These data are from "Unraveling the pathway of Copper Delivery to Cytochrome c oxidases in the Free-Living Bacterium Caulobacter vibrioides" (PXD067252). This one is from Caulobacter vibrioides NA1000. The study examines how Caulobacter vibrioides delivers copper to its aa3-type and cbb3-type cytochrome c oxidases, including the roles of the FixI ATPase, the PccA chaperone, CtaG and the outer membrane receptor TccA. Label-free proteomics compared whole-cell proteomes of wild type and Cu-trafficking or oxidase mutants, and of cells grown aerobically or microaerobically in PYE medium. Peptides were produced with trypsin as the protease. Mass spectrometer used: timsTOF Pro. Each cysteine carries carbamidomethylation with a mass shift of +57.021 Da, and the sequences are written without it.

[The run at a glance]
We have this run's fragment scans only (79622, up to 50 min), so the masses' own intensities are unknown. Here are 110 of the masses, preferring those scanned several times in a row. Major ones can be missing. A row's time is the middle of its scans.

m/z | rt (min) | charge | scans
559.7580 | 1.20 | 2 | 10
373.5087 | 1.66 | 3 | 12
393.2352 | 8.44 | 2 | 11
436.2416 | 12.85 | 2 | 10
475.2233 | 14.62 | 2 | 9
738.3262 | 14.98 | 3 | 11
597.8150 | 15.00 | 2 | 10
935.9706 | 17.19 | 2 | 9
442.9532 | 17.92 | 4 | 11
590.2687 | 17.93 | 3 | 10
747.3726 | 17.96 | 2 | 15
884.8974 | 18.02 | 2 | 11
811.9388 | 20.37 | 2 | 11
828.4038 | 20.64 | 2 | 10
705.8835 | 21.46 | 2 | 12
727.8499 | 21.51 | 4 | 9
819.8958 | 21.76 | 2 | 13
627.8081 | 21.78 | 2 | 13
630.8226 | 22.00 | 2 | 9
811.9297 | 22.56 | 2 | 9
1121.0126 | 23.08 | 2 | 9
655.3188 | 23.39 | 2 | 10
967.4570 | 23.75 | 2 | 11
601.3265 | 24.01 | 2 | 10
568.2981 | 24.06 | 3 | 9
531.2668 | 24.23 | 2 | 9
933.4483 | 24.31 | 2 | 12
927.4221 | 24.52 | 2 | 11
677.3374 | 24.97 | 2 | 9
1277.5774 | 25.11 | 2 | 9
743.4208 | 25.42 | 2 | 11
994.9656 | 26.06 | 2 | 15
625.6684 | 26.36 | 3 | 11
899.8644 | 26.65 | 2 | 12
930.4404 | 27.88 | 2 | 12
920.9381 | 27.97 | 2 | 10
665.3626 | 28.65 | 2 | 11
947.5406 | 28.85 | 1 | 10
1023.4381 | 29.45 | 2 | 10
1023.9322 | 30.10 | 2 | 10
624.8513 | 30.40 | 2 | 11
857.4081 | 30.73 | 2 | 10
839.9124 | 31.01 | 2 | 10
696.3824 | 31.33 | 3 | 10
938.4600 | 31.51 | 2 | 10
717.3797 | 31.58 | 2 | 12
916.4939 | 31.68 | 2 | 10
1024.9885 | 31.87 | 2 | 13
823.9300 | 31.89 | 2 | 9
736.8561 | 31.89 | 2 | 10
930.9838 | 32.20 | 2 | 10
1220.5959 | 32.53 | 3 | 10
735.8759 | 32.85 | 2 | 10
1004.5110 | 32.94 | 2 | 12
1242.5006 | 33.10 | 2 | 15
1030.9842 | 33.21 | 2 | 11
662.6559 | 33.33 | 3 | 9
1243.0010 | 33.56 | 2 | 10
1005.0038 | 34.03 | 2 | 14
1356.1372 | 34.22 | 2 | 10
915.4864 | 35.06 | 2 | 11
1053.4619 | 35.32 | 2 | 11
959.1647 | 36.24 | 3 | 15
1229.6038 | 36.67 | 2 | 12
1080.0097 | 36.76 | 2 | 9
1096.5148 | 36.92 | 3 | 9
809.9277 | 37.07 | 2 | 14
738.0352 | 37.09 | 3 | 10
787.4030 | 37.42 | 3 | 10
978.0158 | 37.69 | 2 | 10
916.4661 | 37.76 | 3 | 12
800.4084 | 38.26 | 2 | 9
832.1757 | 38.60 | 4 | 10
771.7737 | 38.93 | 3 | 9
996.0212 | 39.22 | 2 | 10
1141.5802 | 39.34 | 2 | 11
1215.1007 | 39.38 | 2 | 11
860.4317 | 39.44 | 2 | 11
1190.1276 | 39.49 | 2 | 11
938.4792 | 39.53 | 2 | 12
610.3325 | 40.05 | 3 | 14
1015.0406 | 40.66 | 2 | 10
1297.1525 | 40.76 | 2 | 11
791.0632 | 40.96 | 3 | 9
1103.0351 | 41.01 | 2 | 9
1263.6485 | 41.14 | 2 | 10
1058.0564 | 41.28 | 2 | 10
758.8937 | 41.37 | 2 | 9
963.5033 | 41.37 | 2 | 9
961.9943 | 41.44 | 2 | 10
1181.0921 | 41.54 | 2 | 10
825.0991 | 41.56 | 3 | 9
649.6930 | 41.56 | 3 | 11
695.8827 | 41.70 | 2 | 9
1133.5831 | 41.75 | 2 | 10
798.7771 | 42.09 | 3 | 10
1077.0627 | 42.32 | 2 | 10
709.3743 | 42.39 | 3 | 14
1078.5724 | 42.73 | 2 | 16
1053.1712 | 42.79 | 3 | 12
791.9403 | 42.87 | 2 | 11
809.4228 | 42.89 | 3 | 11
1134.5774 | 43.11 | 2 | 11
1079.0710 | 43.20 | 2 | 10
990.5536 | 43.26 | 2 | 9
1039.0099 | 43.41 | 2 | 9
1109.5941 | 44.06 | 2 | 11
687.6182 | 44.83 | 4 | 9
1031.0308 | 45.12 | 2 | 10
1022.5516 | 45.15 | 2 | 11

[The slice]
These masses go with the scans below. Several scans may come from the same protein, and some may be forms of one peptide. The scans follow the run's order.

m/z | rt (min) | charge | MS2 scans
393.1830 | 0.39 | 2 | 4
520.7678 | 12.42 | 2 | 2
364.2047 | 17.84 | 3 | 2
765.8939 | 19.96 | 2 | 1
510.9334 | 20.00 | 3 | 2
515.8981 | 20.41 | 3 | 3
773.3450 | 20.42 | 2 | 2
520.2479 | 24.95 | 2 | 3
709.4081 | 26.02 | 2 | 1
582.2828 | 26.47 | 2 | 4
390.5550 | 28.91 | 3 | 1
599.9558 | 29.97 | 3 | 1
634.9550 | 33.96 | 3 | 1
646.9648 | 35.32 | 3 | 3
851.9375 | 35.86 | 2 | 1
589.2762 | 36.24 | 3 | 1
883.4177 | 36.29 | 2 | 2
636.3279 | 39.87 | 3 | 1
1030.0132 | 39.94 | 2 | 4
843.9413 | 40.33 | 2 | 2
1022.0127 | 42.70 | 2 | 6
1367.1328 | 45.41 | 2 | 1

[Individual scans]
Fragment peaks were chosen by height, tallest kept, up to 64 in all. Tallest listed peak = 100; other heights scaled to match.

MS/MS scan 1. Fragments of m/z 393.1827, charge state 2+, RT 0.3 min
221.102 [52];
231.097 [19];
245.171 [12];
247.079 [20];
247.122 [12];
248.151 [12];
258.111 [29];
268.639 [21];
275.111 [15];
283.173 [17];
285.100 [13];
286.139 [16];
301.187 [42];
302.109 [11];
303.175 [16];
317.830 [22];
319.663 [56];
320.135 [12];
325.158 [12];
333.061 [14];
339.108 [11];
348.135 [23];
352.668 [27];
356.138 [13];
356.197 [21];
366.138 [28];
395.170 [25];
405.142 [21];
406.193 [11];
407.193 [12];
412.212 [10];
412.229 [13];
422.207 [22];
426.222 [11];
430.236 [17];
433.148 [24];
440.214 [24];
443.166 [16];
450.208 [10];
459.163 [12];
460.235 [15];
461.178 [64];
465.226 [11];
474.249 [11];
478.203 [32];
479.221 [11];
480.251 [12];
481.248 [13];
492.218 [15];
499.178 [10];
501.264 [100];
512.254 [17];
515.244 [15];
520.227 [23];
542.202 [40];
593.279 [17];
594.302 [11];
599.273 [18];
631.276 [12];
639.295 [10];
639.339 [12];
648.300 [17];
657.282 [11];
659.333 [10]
Assigned peaks:
- b_2-CH4SO+, 221.102
- b_2+, 285.100
- y_3+, 301.187
- y_6++, 319.663
- b_6++, 320.135
- b_3+, 356.138
- y_4-H2O+, 412.212
- y_4+, 430.236
- b_5-CH4SO+, 478.203
- y_5+, 501.264
- b_5+, 542.202
Sequence: M(ox)HAEGPK
Conf.: 99%

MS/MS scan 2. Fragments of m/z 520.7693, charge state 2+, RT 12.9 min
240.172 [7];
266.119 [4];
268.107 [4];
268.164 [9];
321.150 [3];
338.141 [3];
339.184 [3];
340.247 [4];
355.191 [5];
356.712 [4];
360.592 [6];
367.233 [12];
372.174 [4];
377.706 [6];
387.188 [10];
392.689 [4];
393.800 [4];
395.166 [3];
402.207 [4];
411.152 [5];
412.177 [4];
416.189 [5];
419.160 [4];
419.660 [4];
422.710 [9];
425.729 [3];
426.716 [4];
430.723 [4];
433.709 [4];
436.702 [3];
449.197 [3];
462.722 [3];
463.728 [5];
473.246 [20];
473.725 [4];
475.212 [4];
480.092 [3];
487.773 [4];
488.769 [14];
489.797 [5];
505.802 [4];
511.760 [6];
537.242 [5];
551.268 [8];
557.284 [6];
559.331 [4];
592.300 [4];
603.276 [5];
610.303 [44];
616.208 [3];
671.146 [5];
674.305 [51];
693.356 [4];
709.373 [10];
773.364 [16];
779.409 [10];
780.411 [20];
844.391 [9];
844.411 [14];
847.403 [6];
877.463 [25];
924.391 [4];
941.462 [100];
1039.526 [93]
Assigned peaks:
- a_3+, 240.172
- b_3+, 268.164
- y_6-CH4SO++, 355.191
- b_4+, 367.233
- y_6++, 387.188
- y_7++, 422.710
- b_8++, 433.709
- y_8-NH3++, 462.722
- y_4-CH4SO+, 473.246
- precursor-CH4SO++, 488.769
- precursor-H2O++, 511.760
- y_4+, 537.242
- y_5-CH4SO+, 610.303
- y_5+, 674.305
- y_6-CH4SO+, 709.373
- y_6+, 773.364
- y_7-CH4SO+, 780.411
- y_7+, 844.411
- y_8-CH4SO+, 877.463
- y_8+, 941.462
Sequence: VPAVHM(ox)NTR
Conf.: 99%

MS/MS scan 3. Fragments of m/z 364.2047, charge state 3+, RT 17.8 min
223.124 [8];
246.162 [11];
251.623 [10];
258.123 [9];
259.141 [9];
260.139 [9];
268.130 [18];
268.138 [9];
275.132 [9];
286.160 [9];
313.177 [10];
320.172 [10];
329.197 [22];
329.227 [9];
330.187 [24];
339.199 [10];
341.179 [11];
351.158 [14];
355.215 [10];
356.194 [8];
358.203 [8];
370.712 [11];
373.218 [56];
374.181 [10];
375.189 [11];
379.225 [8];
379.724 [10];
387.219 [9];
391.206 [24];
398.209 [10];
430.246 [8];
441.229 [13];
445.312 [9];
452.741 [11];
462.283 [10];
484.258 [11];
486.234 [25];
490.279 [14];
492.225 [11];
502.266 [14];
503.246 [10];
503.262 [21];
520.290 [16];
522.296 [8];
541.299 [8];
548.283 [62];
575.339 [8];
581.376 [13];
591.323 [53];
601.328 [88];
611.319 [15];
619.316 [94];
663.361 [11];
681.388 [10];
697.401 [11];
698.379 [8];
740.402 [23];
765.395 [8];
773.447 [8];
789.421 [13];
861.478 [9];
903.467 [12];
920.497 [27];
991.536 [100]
Assigned peaks:
- y_2-NH3+, 259.141
- y_3-H2O+, 355.215
- y_3-NH3+, 356.194
- precursor-H2O+++, 358.203
- y_6-NH3++, 370.712
- y_3+, 373.218
- y_6++, 379.225
- a_4+, 462.283
- y_4-H2O+, 484.258
- b_4+, 490.279
- y_4+, 502.266
- internal YRVE, 548.283
- y_5+, 601.328
- y_6-NH3+, 740.402
- y_7-NH3+, 903.467
- y_7+, 920.497
- y_8+, 991.536
Sequence: VAYRVEPTR
Conf.: 99%

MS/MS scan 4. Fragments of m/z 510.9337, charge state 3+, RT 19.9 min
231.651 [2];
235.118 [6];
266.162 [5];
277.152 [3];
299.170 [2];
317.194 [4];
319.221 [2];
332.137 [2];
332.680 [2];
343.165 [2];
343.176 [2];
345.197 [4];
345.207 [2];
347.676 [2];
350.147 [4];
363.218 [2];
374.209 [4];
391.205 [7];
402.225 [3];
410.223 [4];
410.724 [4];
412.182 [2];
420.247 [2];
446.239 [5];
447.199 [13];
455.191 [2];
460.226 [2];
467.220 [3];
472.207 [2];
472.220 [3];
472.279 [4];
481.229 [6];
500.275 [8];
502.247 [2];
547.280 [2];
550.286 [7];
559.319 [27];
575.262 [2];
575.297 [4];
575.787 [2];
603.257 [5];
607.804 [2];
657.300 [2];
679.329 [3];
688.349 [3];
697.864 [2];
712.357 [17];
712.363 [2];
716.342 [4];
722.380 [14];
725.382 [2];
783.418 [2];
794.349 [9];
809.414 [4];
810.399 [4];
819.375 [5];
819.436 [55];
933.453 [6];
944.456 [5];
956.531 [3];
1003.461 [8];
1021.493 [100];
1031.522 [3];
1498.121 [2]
Assigned peaks:
- b_2+, 266.162
- b_5++, 299.170
- y_3+, 317.194
- b_3-H2O+, 345.207
- b_6-H2O++, 347.676
- internal HPD, 350.147
- b_3+, 363.218
- internal PYL, 374.209
- y_7++, 410.223
- y_4+, 446.239
- internal PHPD, 447.199
- a_4+, 472.279
- b_4+, 500.275
- y_5+, 559.319
- y_10-H2O++, 575.787
- b_10++, 607.804
- b_6+, 712.357
- y_6+, 722.380
- b_7+, 809.414
- y_7+, 819.436
- y_9+, 1031.522
Sequence: HKPHPDPYLEAAR
Conf.: 99%
Apparently also in the isolation window: ARDEMLMR (2+, m/z 511.25): b_3+ 343.176, b_4+ 472.220, y_4+ 550.286, b_5+ 603.257, y_5+ 679.329, b_6+ 716.342

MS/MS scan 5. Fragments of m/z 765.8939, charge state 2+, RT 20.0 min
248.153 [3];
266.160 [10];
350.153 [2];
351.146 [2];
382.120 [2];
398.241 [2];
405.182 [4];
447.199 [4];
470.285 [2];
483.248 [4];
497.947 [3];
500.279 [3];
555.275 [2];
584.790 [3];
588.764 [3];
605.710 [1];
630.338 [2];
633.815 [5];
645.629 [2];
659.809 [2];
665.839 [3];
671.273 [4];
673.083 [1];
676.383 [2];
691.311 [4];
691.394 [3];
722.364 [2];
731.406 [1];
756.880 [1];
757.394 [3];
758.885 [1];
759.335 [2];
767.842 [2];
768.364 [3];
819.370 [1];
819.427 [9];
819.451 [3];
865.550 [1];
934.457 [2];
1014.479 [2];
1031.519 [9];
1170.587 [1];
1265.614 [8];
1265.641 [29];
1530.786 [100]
The same neutral mass as scan 4, in a different charge state and at about the same time. The peaks in common include that scan's b_2+, b_4+, y_7+ and y_9+.
Assigned peaks:
- b_2-H2O+, 248.153
- b_2+, 266.160
- internal PHPD, 447.199
- b_4-NH3+, 483.248
- b_4+, 500.279
- y_10++, 584.790
- precursor-H2O++, 756.880
- precursor-NH3++, 757.394
- y_7+, 819.427
- y_8+, 934.457
- y_9-NH3+, 1014.479
- y_9+, 1031.519
- y_11+, 1265.614
- precursor+, 1530.786
Sequence: HKPHPDPYLEAAR
Conf.: 90%

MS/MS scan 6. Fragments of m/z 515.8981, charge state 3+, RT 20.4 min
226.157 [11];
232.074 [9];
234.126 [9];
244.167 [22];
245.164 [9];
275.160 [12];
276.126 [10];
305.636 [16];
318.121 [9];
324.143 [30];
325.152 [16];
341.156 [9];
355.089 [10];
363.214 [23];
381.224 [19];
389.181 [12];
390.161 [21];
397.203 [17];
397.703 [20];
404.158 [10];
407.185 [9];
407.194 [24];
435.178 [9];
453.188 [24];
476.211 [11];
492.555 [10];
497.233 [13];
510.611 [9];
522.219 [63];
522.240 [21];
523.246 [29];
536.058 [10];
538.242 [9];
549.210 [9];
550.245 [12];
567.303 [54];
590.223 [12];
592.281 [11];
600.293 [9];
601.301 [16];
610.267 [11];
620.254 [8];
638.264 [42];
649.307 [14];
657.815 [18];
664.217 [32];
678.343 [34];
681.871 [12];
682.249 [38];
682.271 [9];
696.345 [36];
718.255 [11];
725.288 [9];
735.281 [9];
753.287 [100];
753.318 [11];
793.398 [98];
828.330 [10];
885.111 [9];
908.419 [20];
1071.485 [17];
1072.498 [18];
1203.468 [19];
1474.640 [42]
Assigned peaks:
- b_2+, 232.074
- y_2+, 244.167
- internal WH, 324.143
- y_3-H2O+, 363.214
- y_3+, 381.224
- y_6++, 397.203
- internal CDK, 404.158
- internal DKY, 407.194
- internal EWH-H2O, 435.178
- internal EWH, 453.188
- internal DKYD, 522.219
- y_4+, 567.303
- y_9++, 600.293
- a_5+, 610.267
- b_5-H2O+, 620.254
- b_5+, 638.264
- y_10++, 657.815
- y_5+, 696.345
- a_6+, 725.288
- b_6-H2O+, 735.281
- b_6+, 753.287
- y_6+, 793.398
- y_7+, 908.419
- y_8+, 1071.485
- y_8+ M+1, 1072.498
- y_11+, 1474.640
Sequence: ACDKYDPEWHPK
Conf.: 99%

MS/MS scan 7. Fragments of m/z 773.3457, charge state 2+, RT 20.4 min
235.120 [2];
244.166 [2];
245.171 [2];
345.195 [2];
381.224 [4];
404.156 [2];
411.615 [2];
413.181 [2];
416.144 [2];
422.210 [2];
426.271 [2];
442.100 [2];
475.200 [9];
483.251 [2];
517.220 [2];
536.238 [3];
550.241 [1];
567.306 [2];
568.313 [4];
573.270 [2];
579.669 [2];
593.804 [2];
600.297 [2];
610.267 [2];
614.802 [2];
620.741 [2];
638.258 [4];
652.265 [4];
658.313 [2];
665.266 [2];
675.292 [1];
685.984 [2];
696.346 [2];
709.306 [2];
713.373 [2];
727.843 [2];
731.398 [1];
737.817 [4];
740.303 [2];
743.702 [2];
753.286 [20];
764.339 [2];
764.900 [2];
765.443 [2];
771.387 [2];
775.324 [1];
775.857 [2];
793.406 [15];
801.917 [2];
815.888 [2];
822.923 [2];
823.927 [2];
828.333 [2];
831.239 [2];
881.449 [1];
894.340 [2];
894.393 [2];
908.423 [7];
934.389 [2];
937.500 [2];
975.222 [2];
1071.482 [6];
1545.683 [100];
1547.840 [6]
The same neutral mass as scan 6, at another charge and at about the same time. The peaks in common include scan 6's y_2+, y_3+, y_4+, y_5+, y_6+, y_7+, y_8+ and y_9++.
Assigned peaks:
- y_2+, 244.166
- y_3+, 381.224
- internal CDK, 404.156
- internal PEW, 413.181
- b_4+, 475.200
- y_8++, 536.238
- internal PEWH, 550.241
- y_4+, 567.306
- y_9++, 600.297
- a_5+, 610.267
- b_5+, 638.258
- y_5+, 696.346
- y_11++, 737.817
- b_6+, 753.286
- precursor-H2O++, 764.339
- y_6+, 793.406
- y_7+, 908.423
- y_8+, 1071.482
- precursor+, 1545.683
Sequence: ACDKYDPEWHPK
Conf.: 99%

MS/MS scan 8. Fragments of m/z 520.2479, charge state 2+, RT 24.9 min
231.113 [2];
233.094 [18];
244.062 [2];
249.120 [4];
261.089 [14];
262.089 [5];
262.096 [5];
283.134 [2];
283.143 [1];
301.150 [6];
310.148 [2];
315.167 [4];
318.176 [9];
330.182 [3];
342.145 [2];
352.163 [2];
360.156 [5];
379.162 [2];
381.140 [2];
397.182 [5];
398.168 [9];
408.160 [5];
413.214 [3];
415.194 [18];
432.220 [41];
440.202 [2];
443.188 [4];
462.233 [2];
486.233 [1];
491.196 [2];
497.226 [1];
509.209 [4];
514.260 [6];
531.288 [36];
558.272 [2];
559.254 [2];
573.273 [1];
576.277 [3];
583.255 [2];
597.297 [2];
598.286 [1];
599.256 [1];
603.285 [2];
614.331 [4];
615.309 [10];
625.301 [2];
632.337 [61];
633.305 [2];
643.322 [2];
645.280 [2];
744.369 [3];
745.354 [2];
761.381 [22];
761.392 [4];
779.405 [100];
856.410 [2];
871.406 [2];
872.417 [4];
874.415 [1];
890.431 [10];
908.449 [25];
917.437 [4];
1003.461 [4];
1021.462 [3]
Assigned peaks:
- a_2+, 233.094
- b_2+, 261.089
- y_3-NH3+, 301.150
- internal TVN, 315.167
- y_3+, 318.176
- b_3+, 408.160
- y_4-NH3+, 415.194
- y_4+, 432.220
- internal FTVN, 462.233
- b_4-H2O+, 491.196
- b_4+, 509.209
- y_5-NH3+, 514.260
- y_5+, 531.288
- y_6-H2O+, 614.331
- y_6-NH3+, 615.309
- y_6+, 632.337
- y_7-H2O+, 761.392
- y_7+, 779.405
- y_8-H2O+, 890.431
- y_8+, 908.449
Sequence: MEFTVNNGK
Conf.: 99%

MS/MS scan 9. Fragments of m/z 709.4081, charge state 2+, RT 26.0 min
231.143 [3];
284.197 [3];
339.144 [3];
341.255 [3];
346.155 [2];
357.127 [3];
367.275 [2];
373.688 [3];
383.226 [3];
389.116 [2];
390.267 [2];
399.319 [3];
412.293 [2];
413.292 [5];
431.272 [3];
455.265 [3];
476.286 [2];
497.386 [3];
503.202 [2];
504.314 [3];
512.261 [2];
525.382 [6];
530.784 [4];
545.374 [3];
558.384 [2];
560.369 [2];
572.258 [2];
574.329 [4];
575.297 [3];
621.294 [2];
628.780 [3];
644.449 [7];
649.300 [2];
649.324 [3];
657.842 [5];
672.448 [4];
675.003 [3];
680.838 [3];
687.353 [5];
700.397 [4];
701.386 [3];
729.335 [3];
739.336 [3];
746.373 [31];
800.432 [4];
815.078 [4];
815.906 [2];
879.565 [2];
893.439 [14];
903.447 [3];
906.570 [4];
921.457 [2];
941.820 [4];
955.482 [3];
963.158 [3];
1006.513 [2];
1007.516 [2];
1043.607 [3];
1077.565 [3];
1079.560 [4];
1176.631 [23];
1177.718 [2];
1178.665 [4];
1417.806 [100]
Assigned peaks:
- internal IVA, 284.197
- b_3+, 341.255
- y_6++, 373.688
- b_4+, 412.293
- a_5+, 497.386
- y_4+, 512.261
- b_5+, 525.382
- internal PHHAE, 572.258
- a_6+, 644.449
- y_5+, 649.324
- b_6+, 672.448
- precursor-H2O++, 700.397
- y_6-NH3+, 729.335
- y_6+, 746.373
- y_7+, 893.439
- b_8+, 906.570
- y_8+, 1006.513
- y_8+ M+1, 1007.516
- b_9+, 1043.607
- y_9+, 1077.565
- y_10+, 1176.631
- precursor+, 1417.806
Sequence: KIVALFPHHAER
Conf.: 99%

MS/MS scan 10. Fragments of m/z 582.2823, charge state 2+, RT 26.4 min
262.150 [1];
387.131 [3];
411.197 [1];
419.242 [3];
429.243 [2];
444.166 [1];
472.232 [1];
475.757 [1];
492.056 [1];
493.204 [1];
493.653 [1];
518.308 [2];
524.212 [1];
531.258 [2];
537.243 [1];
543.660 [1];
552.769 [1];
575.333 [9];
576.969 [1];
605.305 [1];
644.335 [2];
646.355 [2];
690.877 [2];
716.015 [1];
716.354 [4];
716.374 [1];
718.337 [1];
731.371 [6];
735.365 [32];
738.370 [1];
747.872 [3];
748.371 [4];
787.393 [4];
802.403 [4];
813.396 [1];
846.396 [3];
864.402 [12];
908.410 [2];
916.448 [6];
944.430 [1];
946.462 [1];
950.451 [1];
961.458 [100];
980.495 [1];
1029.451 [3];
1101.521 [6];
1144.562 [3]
Assigned peaks:
- internal PEC, 387.131
- y_3+, 419.242
- y_8-H2O++, 472.232
- y_4+, 518.308
- y_5+, 575.333
- y_6-NH3+, 718.337
- y_6+, 735.365
- y_7-H2O+, 846.396
- y_7+, 864.402
- y_8-NH3+, 944.430
- y_8+, 961.458
Sequence: TTPECGVMLR
Conf.: 99%
Apparently also in the isolation window: FVNASGLPDSR (2+, m/z 581.80): y_2+ 262.150, y_6+ 644.335, y_7+ 731.371, y_8+ 802.403, y_9+ 916.448

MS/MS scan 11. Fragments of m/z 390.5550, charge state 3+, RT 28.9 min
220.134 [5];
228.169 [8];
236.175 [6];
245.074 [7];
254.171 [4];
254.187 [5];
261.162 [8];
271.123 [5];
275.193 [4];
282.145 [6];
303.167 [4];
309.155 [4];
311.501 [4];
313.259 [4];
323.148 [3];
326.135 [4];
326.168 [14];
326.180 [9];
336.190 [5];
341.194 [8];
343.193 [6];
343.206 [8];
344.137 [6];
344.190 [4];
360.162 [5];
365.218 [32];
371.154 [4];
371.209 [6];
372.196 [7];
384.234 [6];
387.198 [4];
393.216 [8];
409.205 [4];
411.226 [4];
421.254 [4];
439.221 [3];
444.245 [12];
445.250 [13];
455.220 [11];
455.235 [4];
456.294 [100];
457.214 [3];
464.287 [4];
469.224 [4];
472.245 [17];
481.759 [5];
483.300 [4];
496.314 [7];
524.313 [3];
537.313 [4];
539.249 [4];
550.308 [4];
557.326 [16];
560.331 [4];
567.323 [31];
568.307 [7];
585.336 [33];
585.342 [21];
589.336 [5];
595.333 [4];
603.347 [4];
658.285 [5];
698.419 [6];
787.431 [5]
Assigned peaks:
- y_4-NH3++, 220.134
- b_2+, 228.169
- internal DE, 245.074
- b_3-NH3+, 326.168
- y_3-NH3+, 326.180
- y_6-NH3++, 341.194
- b_3+, 343.193
- y_3+, 343.206
- internal ELS(-h2o)V, 411.226
- a_4+, 444.245
- b_4-NH3+, 455.220
- y_4+, 456.294
- b_4+, 472.245
- a_5+, 557.326
- b_5-H2O+, 567.323
- b_5-NH3+, 568.307
- b_5+, 585.336
- y_6+, 698.419
Sequence: KVDELELS(-h2o)VR
Conf.: 85%

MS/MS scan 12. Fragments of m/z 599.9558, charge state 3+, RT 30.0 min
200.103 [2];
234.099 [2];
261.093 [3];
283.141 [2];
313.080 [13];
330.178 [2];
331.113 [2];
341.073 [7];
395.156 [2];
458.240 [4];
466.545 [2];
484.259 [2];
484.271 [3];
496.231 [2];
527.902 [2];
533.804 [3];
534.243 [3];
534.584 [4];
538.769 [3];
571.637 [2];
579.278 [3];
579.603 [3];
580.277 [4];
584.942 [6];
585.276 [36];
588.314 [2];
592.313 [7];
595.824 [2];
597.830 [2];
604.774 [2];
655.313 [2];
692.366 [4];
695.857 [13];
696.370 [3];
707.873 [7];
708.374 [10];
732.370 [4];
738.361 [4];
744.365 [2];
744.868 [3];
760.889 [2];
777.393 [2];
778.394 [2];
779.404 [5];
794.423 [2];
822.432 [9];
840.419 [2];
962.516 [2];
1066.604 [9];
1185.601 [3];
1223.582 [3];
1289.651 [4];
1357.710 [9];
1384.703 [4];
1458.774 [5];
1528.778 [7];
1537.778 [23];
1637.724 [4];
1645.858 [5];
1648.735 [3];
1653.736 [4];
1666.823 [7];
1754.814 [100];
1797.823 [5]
Against scan 8, the neutral mass is about 758.36 Da heavier. Shared peaks include scan 8's b_2+. Moved by the same mass: scan 8's y_5+ to 1289.651 (y_12+ here), y_7+ to 1537.778 (y_14+ here), y_8+ to 1666.823 (y_15+ here).
Assigned peaks:
- b_2+, 261.093
- y_4+, 458.240
- y_10++, 538.769
- y_13++, 695.857
- y_14-NH3++, 760.889
- y_7+, 777.393
- y_9+, 962.516
- y_12+, 1289.651
- y_14+, 1537.778
- y_15+, 1666.823
Sequence: MEFTVNNGKGYVPADR
Conf.: 98%

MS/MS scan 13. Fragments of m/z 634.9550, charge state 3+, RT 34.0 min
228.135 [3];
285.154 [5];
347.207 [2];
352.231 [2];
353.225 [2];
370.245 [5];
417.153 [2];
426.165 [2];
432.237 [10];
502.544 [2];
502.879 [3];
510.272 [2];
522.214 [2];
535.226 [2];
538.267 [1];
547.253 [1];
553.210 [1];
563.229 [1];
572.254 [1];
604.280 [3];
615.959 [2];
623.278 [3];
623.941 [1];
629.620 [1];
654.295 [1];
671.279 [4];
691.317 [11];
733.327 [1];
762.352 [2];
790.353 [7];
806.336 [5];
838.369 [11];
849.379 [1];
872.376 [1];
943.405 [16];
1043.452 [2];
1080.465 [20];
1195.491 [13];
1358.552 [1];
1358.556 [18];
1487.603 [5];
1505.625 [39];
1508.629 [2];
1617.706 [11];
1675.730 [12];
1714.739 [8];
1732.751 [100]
Assigned peaks:
- b_3+, 228.135
- b_4+, 285.154
- internal FYD, 426.165
- y_3+, 432.237
- internal FYDH, 563.229
- y_5+, 604.280
- y_6+, 691.317
- y_14++, 838.369
- y_8+, 943.405
- y_9+, 1080.465
- y_10+, 1195.491
- y_11+, 1358.552
- y_12-H2O+, 1487.603
- y_12+, 1505.625
- y_14+, 1675.730
- y_15-H2O+, 1714.739
- y_15+, 1732.751
Sequence: GIGGIFYDHHDSGDWAR
Conf.: 99%

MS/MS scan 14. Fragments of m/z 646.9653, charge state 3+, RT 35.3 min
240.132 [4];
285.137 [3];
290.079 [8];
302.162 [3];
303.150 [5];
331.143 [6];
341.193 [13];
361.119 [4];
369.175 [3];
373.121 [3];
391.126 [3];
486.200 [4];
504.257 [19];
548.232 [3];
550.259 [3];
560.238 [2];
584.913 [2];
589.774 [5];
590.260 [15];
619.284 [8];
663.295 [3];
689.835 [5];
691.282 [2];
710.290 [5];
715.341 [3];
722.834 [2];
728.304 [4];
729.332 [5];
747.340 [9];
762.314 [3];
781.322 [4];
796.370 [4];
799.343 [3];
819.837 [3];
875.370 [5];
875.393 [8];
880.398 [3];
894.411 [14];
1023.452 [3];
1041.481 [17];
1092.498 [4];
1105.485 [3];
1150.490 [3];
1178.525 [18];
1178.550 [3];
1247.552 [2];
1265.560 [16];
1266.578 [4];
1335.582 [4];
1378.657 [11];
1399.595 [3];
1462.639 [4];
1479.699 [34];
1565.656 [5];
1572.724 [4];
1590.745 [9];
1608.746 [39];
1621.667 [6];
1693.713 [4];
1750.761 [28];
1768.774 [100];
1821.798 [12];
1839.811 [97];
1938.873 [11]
Assigned peaks:
- internal HF, 285.137
- internal CE, 290.079
- a_3+, 303.150
- b_3+, 331.143
- y_3+, 341.193
- internal ACE, 361.119
- internal CET, 391.126
- y_4+, 504.257
- y_9++, 589.774
- y_14+++, 590.260
- y_5+, 619.284
- y_11++, 689.835
- y_6-H2O+, 729.332
- y_6+, 747.340
- y_13-NH3++, 796.370
- b_8-H2O+, 880.398
- y_7+, 894.411
- y_8+, 1041.481
- y_9+, 1178.550
- y_10-H2O+, 1247.552
- y_10+, 1265.560
- y_11+, 1378.657
- y_12+, 1479.699
- y_13-H2O+, 1590.745
- y_13+, 1608.746
- y_14-H2O+, 1750.761
- y_14+, 1768.774
- y_15-H2O+, 1821.798
- y_15+, 1839.811
- precursor+, 1938.873
Sequence: VACETLSHFFQDYHGK
Conf.: 99%

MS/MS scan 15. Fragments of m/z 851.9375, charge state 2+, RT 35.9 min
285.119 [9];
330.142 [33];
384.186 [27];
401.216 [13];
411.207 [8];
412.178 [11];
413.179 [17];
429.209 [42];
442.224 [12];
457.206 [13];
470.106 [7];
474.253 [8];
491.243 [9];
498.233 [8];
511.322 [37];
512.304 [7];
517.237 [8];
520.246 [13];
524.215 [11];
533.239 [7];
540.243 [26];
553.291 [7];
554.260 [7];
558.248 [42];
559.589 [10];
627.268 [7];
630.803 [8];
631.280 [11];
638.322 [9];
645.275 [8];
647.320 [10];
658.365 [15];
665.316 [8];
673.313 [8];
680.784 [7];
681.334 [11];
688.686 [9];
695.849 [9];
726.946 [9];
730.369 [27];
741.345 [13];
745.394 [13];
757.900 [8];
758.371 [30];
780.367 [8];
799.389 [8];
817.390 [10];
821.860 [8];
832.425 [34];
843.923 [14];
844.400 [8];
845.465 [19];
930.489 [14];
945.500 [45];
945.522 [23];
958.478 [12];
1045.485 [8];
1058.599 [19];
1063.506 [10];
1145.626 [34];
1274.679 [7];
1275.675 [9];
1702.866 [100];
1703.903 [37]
Assigned peaks:
- b_4+, 330.142
- a_5+, 401.216
- b_5-H2O+, 411.207
- b_5-NH3+, 412.178
- b_5+, 429.209
- y_5+, 511.322
- b_6-H2O+, 540.243
- b_6+, 558.248
- b_7-H2O+, 627.268
- b_7+, 645.275
- y_6+, 658.365
- b_8-NH3+, 741.345
- y_7+, 745.394
- b_8+, 758.371
- y_8+, 832.425
- a_10+, 930.489
- y_9+, 945.500
- b_10+, 958.478
- y_10+, 1058.599
- y_11+, 1145.626
- y_12+, 1274.679
- y_12+ M+1, 1275.675
- precursor+, 1702.866
Sequence: TGGNVESILSSM(ox)PPAVK
Conf.: 99%

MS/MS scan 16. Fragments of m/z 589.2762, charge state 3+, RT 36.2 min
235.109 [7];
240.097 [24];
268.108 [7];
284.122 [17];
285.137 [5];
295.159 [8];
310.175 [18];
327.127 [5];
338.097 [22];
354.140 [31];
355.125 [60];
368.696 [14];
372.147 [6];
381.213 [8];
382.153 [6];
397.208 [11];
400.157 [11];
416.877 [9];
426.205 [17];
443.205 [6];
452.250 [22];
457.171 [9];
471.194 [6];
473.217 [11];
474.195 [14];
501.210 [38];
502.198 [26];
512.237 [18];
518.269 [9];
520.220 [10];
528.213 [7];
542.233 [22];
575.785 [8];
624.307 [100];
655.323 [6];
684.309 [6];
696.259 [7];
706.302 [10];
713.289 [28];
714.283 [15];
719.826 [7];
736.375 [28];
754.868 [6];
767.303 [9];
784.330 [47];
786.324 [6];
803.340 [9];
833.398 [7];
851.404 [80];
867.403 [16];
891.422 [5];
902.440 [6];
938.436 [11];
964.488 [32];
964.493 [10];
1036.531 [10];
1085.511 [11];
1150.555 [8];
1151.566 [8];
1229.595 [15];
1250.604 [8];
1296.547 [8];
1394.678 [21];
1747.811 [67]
Assigned peaks:
- internal AY, 235.109
- b_2-NH3+, 240.097
- internal PDA, 284.122
- y_5++, 295.159
- y_2+, 310.175
- b_3-H2O+, 354.140
- b_3-NH3+, 355.125
- y_6++, 368.696
- b_3+, 372.147
- y_3+, 381.213
- internal PDAI, 397.208
- y_7++, 426.205
- internal HAAY, 443.205
- y_4+, 452.250
- b_4-H2O+, 501.210
- b_4-NH3+, 502.198
- internal PDAID, 512.237
- y_9++, 518.269
- y_10++, 575.785
- y_11++, 624.307
- b_12-H2O++, 684.309
- b_6-H2O+, 713.289
- b_6-NH3+, 714.283
- b_13-H2O++, 719.826
- y_6+, 736.375
- b_7-H2O+, 784.330
- y_7-H2O+, 833.398
- y_7+, 851.404
- y_8+, 964.488
- y_10+, 1150.555
- y_10+ M+1, 1151.566
- y_11-H2O+, 1229.595
- b_11-H2O+, 1296.547
- y_12+, 1394.678
Sequence: QQDFPDAIDFHAAYK
Conf.: 99%

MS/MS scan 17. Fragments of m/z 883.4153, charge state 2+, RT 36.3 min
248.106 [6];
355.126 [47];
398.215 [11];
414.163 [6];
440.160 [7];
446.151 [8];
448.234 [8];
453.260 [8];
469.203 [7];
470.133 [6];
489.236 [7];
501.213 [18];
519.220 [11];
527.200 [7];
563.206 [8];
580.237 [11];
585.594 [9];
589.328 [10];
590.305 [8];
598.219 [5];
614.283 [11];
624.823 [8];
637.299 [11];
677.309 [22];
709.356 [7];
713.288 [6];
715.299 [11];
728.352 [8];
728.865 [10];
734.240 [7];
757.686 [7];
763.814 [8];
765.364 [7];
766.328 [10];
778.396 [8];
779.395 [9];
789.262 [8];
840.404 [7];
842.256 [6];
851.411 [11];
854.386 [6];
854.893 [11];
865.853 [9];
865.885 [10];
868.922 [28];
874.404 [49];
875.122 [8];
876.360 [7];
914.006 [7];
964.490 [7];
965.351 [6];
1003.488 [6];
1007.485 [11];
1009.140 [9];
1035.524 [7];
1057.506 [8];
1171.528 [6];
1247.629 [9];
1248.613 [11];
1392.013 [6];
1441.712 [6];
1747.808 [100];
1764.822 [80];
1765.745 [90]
Assigned peaks:
- b_3-NH3+, 355.126
- b_4-H2O+, 501.213
- b_4+, 519.220
- b_6-H2O+, 713.288
- y_7+, 851.411
- precursor-H2O++, 874.404
- y_8+, 964.490
- y_9+, 1035.524
- y_11+, 1247.629
Sequence: QQDFPDAIDFHAAYK
Conf.: 90%

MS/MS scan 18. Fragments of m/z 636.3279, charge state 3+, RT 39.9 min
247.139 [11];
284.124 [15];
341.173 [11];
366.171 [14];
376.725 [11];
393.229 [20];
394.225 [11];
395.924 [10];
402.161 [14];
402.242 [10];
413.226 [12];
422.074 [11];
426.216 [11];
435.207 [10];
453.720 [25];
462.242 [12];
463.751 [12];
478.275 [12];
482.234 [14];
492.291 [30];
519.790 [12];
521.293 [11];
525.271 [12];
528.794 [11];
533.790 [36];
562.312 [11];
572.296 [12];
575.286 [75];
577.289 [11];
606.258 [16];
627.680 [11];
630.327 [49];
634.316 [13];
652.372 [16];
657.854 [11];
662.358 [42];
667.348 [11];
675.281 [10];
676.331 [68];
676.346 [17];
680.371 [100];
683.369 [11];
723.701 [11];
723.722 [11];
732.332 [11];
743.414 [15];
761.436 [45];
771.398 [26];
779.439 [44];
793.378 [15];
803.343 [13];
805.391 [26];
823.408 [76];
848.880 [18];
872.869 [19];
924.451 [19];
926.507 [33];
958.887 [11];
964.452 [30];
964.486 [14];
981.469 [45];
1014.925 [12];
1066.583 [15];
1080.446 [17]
Assigned peaks:
- y_8-H2O++, 453.720
- y_9-H2O++, 482.234
- b_5+, 492.291
- b_11-H2O++, 533.790
- y_5+, 575.286
- precursor-H2O+++, 630.327
- a_7+, 652.372
- b_7-H2O+, 662.358
- y_6+, 676.331
- b_7+, 680.371
- b_8-H2O+, 761.436
- b_8+, 779.439
- y_7-H2O+, 805.391
- y_7+, 823.408
- y_8+, 924.451
- b_9+, 926.507
- y_9+, 981.469
Sequence: VGVHVSTVFGTFTPEMAK
Conf.: 99%

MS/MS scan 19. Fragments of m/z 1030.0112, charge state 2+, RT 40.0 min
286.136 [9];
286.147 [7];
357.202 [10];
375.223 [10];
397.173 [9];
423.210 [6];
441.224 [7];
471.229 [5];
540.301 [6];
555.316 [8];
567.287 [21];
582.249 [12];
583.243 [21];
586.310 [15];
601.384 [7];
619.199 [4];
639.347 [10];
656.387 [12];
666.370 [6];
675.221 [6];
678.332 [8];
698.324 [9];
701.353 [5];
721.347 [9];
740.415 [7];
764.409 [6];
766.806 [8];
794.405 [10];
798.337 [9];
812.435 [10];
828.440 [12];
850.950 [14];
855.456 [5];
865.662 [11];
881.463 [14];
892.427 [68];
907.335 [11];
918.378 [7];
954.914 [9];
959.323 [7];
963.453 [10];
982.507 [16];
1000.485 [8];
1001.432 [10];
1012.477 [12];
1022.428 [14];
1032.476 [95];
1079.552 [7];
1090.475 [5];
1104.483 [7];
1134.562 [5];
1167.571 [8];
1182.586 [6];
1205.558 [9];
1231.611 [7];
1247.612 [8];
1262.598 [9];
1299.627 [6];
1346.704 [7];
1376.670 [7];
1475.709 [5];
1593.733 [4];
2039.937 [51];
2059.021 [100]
Assigned peaks:
- b_3+, 286.136
- b_6-NH3+, 567.287
- y_6+, 698.324
- b_8-H2O+, 794.405
- y_8+, 892.427
- y_9+, 963.453
- b_10+, 982.507
- b_11-NH3+, 1079.552
- y_12+, 1247.612
- y_13+, 1376.670
- y_14+, 1475.709
- precursor+, 2059.021
Sequence: GDLVQAVEAVNAPPEFM(ox)AGK
Conf.: 90%

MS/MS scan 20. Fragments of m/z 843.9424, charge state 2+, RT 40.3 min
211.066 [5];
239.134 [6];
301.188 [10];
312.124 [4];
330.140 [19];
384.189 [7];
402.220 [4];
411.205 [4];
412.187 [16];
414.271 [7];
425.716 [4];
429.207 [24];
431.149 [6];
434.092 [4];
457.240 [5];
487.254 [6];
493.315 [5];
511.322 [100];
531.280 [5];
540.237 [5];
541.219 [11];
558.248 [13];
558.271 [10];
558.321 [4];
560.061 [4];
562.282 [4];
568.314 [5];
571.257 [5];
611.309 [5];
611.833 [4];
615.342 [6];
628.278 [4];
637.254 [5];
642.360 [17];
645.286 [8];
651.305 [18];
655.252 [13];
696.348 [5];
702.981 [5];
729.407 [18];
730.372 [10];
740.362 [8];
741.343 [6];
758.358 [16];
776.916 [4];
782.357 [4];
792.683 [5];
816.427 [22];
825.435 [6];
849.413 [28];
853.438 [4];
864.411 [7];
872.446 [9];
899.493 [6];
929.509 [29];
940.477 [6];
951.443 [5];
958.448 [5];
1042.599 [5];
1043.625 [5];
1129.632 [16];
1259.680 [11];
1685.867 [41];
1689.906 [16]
Compared with scan 15, this peptide measures about 15.99 Da lighter. Shared peaks include scan 15's b_4+, b_5+, b_6+, b_7+, b_8+ and y_5+. Shifted by that mass: scan 15's y_6+ to 642.360, y_7+ to 729.407, y_8+ to 816.427, y_9+ to 929.509, y_10+ to 1042.599.
Assigned peaks:
- b_4-H2O+, 312.124
- b_4+, 330.140
- b_5-H2O+, 411.205
- b_5-NH3+, 412.187
- y_4+, 414.271
- b_5+, 429.207
- y_5+, 511.322
- b_6-H2O+, 540.237
- b_6-NH3+, 541.219
- b_6+, 558.248
- y_6+, 642.360
- b_7+, 645.286
- y_7+, 729.407
- a_8+, 730.372
- b_8-H2O+, 740.362
- b_8-NH3+, 741.343
- b_8+, 758.358
- y_8+, 816.427
- b_9-H2O+, 853.438
- y_9+, 929.509
- b_10-H2O+, 940.477
- y_10+, 1042.599
- y_11+, 1129.632
Sequence: TGGNVESILSSMPPAVK
Conf.: 99%

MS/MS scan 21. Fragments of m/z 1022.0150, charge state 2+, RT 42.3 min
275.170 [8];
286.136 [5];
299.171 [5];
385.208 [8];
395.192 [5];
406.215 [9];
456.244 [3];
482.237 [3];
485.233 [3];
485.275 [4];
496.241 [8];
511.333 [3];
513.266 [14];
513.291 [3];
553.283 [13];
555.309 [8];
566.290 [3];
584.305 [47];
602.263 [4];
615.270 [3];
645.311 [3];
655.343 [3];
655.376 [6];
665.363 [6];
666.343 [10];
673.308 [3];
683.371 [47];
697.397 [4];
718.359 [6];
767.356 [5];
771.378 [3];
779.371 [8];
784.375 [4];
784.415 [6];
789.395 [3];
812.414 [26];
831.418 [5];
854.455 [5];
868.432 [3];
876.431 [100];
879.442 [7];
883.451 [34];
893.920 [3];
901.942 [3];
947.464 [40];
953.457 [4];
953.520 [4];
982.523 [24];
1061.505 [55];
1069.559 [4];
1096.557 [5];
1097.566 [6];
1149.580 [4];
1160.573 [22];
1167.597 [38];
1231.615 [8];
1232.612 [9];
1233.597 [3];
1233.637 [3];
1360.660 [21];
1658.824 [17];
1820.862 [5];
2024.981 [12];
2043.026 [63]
Against scan 19, the neutral mass is about 15.99 Da lighter. The peaks in common include that scan's b_3+ and b_10+. Moved by the same mass: that scan's y_8+ to 876.431, y_9+ to 947.464, y_12+ to 1231.615, y_13+ to 1360.660.
Assigned peaks:
- y_3+, 275.170
- b_3+, 286.136
- internal VQA, 299.171
- b_4+, 385.208
- internal APPE, 395.192
- y_4+, 406.215
- internal DLVQ, 456.244
- b_5-NH3+, 496.241
- b_5+, 513.266
- y_5+, 553.283
- b_6-H2O+, 566.290
- b_6+, 584.305
- internal PPEFM, 602.263
- a_7+, 655.376
- b_7-H2O+, 665.363
- b_7-NH3+, 666.343
- b_7+, 683.371
- y_7+, 779.371
- a_8+, 784.415
- b_8+, 812.414
- y_8+, 876.431
- y_17++, 879.442
- b_9+, 883.451
- y_9+, 947.464
- b_10+, 982.523
- y_10+, 1061.505
- b_11+, 1096.557
- b_11+ M+1, 1097.566
- b_12-H2O+, 1149.580
- y_11+, 1160.573
- b_12+, 1167.597
- y_12+, 1231.615
- y_12+ M+1, 1232.612
- y_13+, 1360.660
- y_16+, 1658.824
- precursor+, 2043.026
Sequence: GDLVQAVEAVNAPPEFMAGK
Conf.: 99%

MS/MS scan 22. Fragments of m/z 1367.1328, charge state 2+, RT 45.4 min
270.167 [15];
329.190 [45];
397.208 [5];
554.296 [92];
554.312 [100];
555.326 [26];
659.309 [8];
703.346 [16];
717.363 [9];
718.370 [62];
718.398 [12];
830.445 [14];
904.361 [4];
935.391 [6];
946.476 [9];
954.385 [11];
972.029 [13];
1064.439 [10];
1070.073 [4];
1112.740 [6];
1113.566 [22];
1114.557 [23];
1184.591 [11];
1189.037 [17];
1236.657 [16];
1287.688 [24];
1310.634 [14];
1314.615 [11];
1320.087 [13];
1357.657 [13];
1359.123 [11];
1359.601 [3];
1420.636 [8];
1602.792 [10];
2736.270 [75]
Assigned peaks:
- y_3+, 329.190
- internal PADL, 397.208
- y_6+, 554.312
- y_7+, 717.363
- y_8+, 830.445
- b_8+, 935.391
- y_11+, 1113.566
- y_12+, 1184.591
- y_22++, 1189.037
Sequence: DQICAAFEQLEDEAPADLYPGAPGR
Conf.: 90%

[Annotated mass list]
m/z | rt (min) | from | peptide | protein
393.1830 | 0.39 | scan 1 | M(ox)HAEGPK | rpoA
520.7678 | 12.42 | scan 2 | VPAVHM(ox)NTR | hemF
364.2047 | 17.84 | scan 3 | VAYRVEPTR | rpoA
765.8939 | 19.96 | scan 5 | HKPHPDPYLEAAR | Phosphatase/phosphohexomutase family protein (A0A0H3C8E9)
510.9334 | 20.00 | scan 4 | HKPHPDPYLEAAR | Phosphatase/phosphohexomutase family protein (A0A0H3C8E9)
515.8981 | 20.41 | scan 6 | ACDKYDPEWHPK | hemF
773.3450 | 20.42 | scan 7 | ACDKYDPEWHPK | hemF
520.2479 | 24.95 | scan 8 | MEFTVNNGK | rpoA
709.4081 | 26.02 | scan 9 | KIVALFPHHAER | PerM-family permease (A0A0H3C5X4)
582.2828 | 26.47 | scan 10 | TTPECGVMLR | Phosphatase/phosphohexomutase family protein (A0A0H3C8E9)
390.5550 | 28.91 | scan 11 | KVDELELS(-h2o)VR | rpoA
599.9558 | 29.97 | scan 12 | MEFTVNNGKGYVPADR | rpoA
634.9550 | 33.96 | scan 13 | GIGGIFYDHHDSGDWAR | hemF
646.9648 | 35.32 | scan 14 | VACETLSHFFQDYHGK | Phenylpropionate dioxygenase ferredoxin reductase subunit (A0A0H3CFH7)
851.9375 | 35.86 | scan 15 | TGGNVESILSSM(ox)PPAVK | hemF
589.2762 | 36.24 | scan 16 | QQDFPDAIDFHAAYK | hemF
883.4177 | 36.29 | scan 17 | QQDFPDAIDFHAAYK | hemF
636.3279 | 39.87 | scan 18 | VGVHVSTVFGTFTPEMAK | hemF
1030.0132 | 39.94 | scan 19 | GDLVQAVEAVNAPPEFM(ox)AGK | Phenylpropionate dioxygenase ferredoxin reductase subunit (A0A0H3CFH7)
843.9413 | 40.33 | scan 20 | TGGNVESILSSMPPAVK | hemF
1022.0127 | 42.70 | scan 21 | GDLVQAVEAVNAPPEFMAGK | Phenylpropionate dioxygenase ferredoxin reductase subunit (A0A0H3CFH7)
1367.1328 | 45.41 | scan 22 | DQICAAFEQLEDEAPADLYPGAPGR | hemF

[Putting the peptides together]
- Scans 1, 3, 8, 11 and 12: 5 peptides of DNA-directed RNA polymerase subunit alpha (rpoA, B8H4F8). These scans cover residues 95-101, 144-159, 182-190 and 257-266 of its 338 residues.
- Scans 2, 6, 7, 13, 15, 16, 17, 18, 20 and 22: 7 peptides of Oxygen-dependent coproporphyrinogen-III oxidase (hemF, B8GZX1). These scans cover residues 23-47, 74-91, 118-126, 150-164, 166-177, 196-212 and 272-288 of its 290 residues.
- Scans 4, 5 and 10: 2 peptides of Phosphatase/phosphohexomutase family protein (CCNA_02181, A0A0H3C8E9). These scans cover residues 52-61 and 145-157 of its 221 residues.
- Scans 14, 19 and 21: 2 peptides of Phenylpropionate dioxygenase ferredoxin reductase subunit (CCNA_03640, A0A0H3CFH7). These scans cover residues 189-204 and 367-386 of its 412 residues.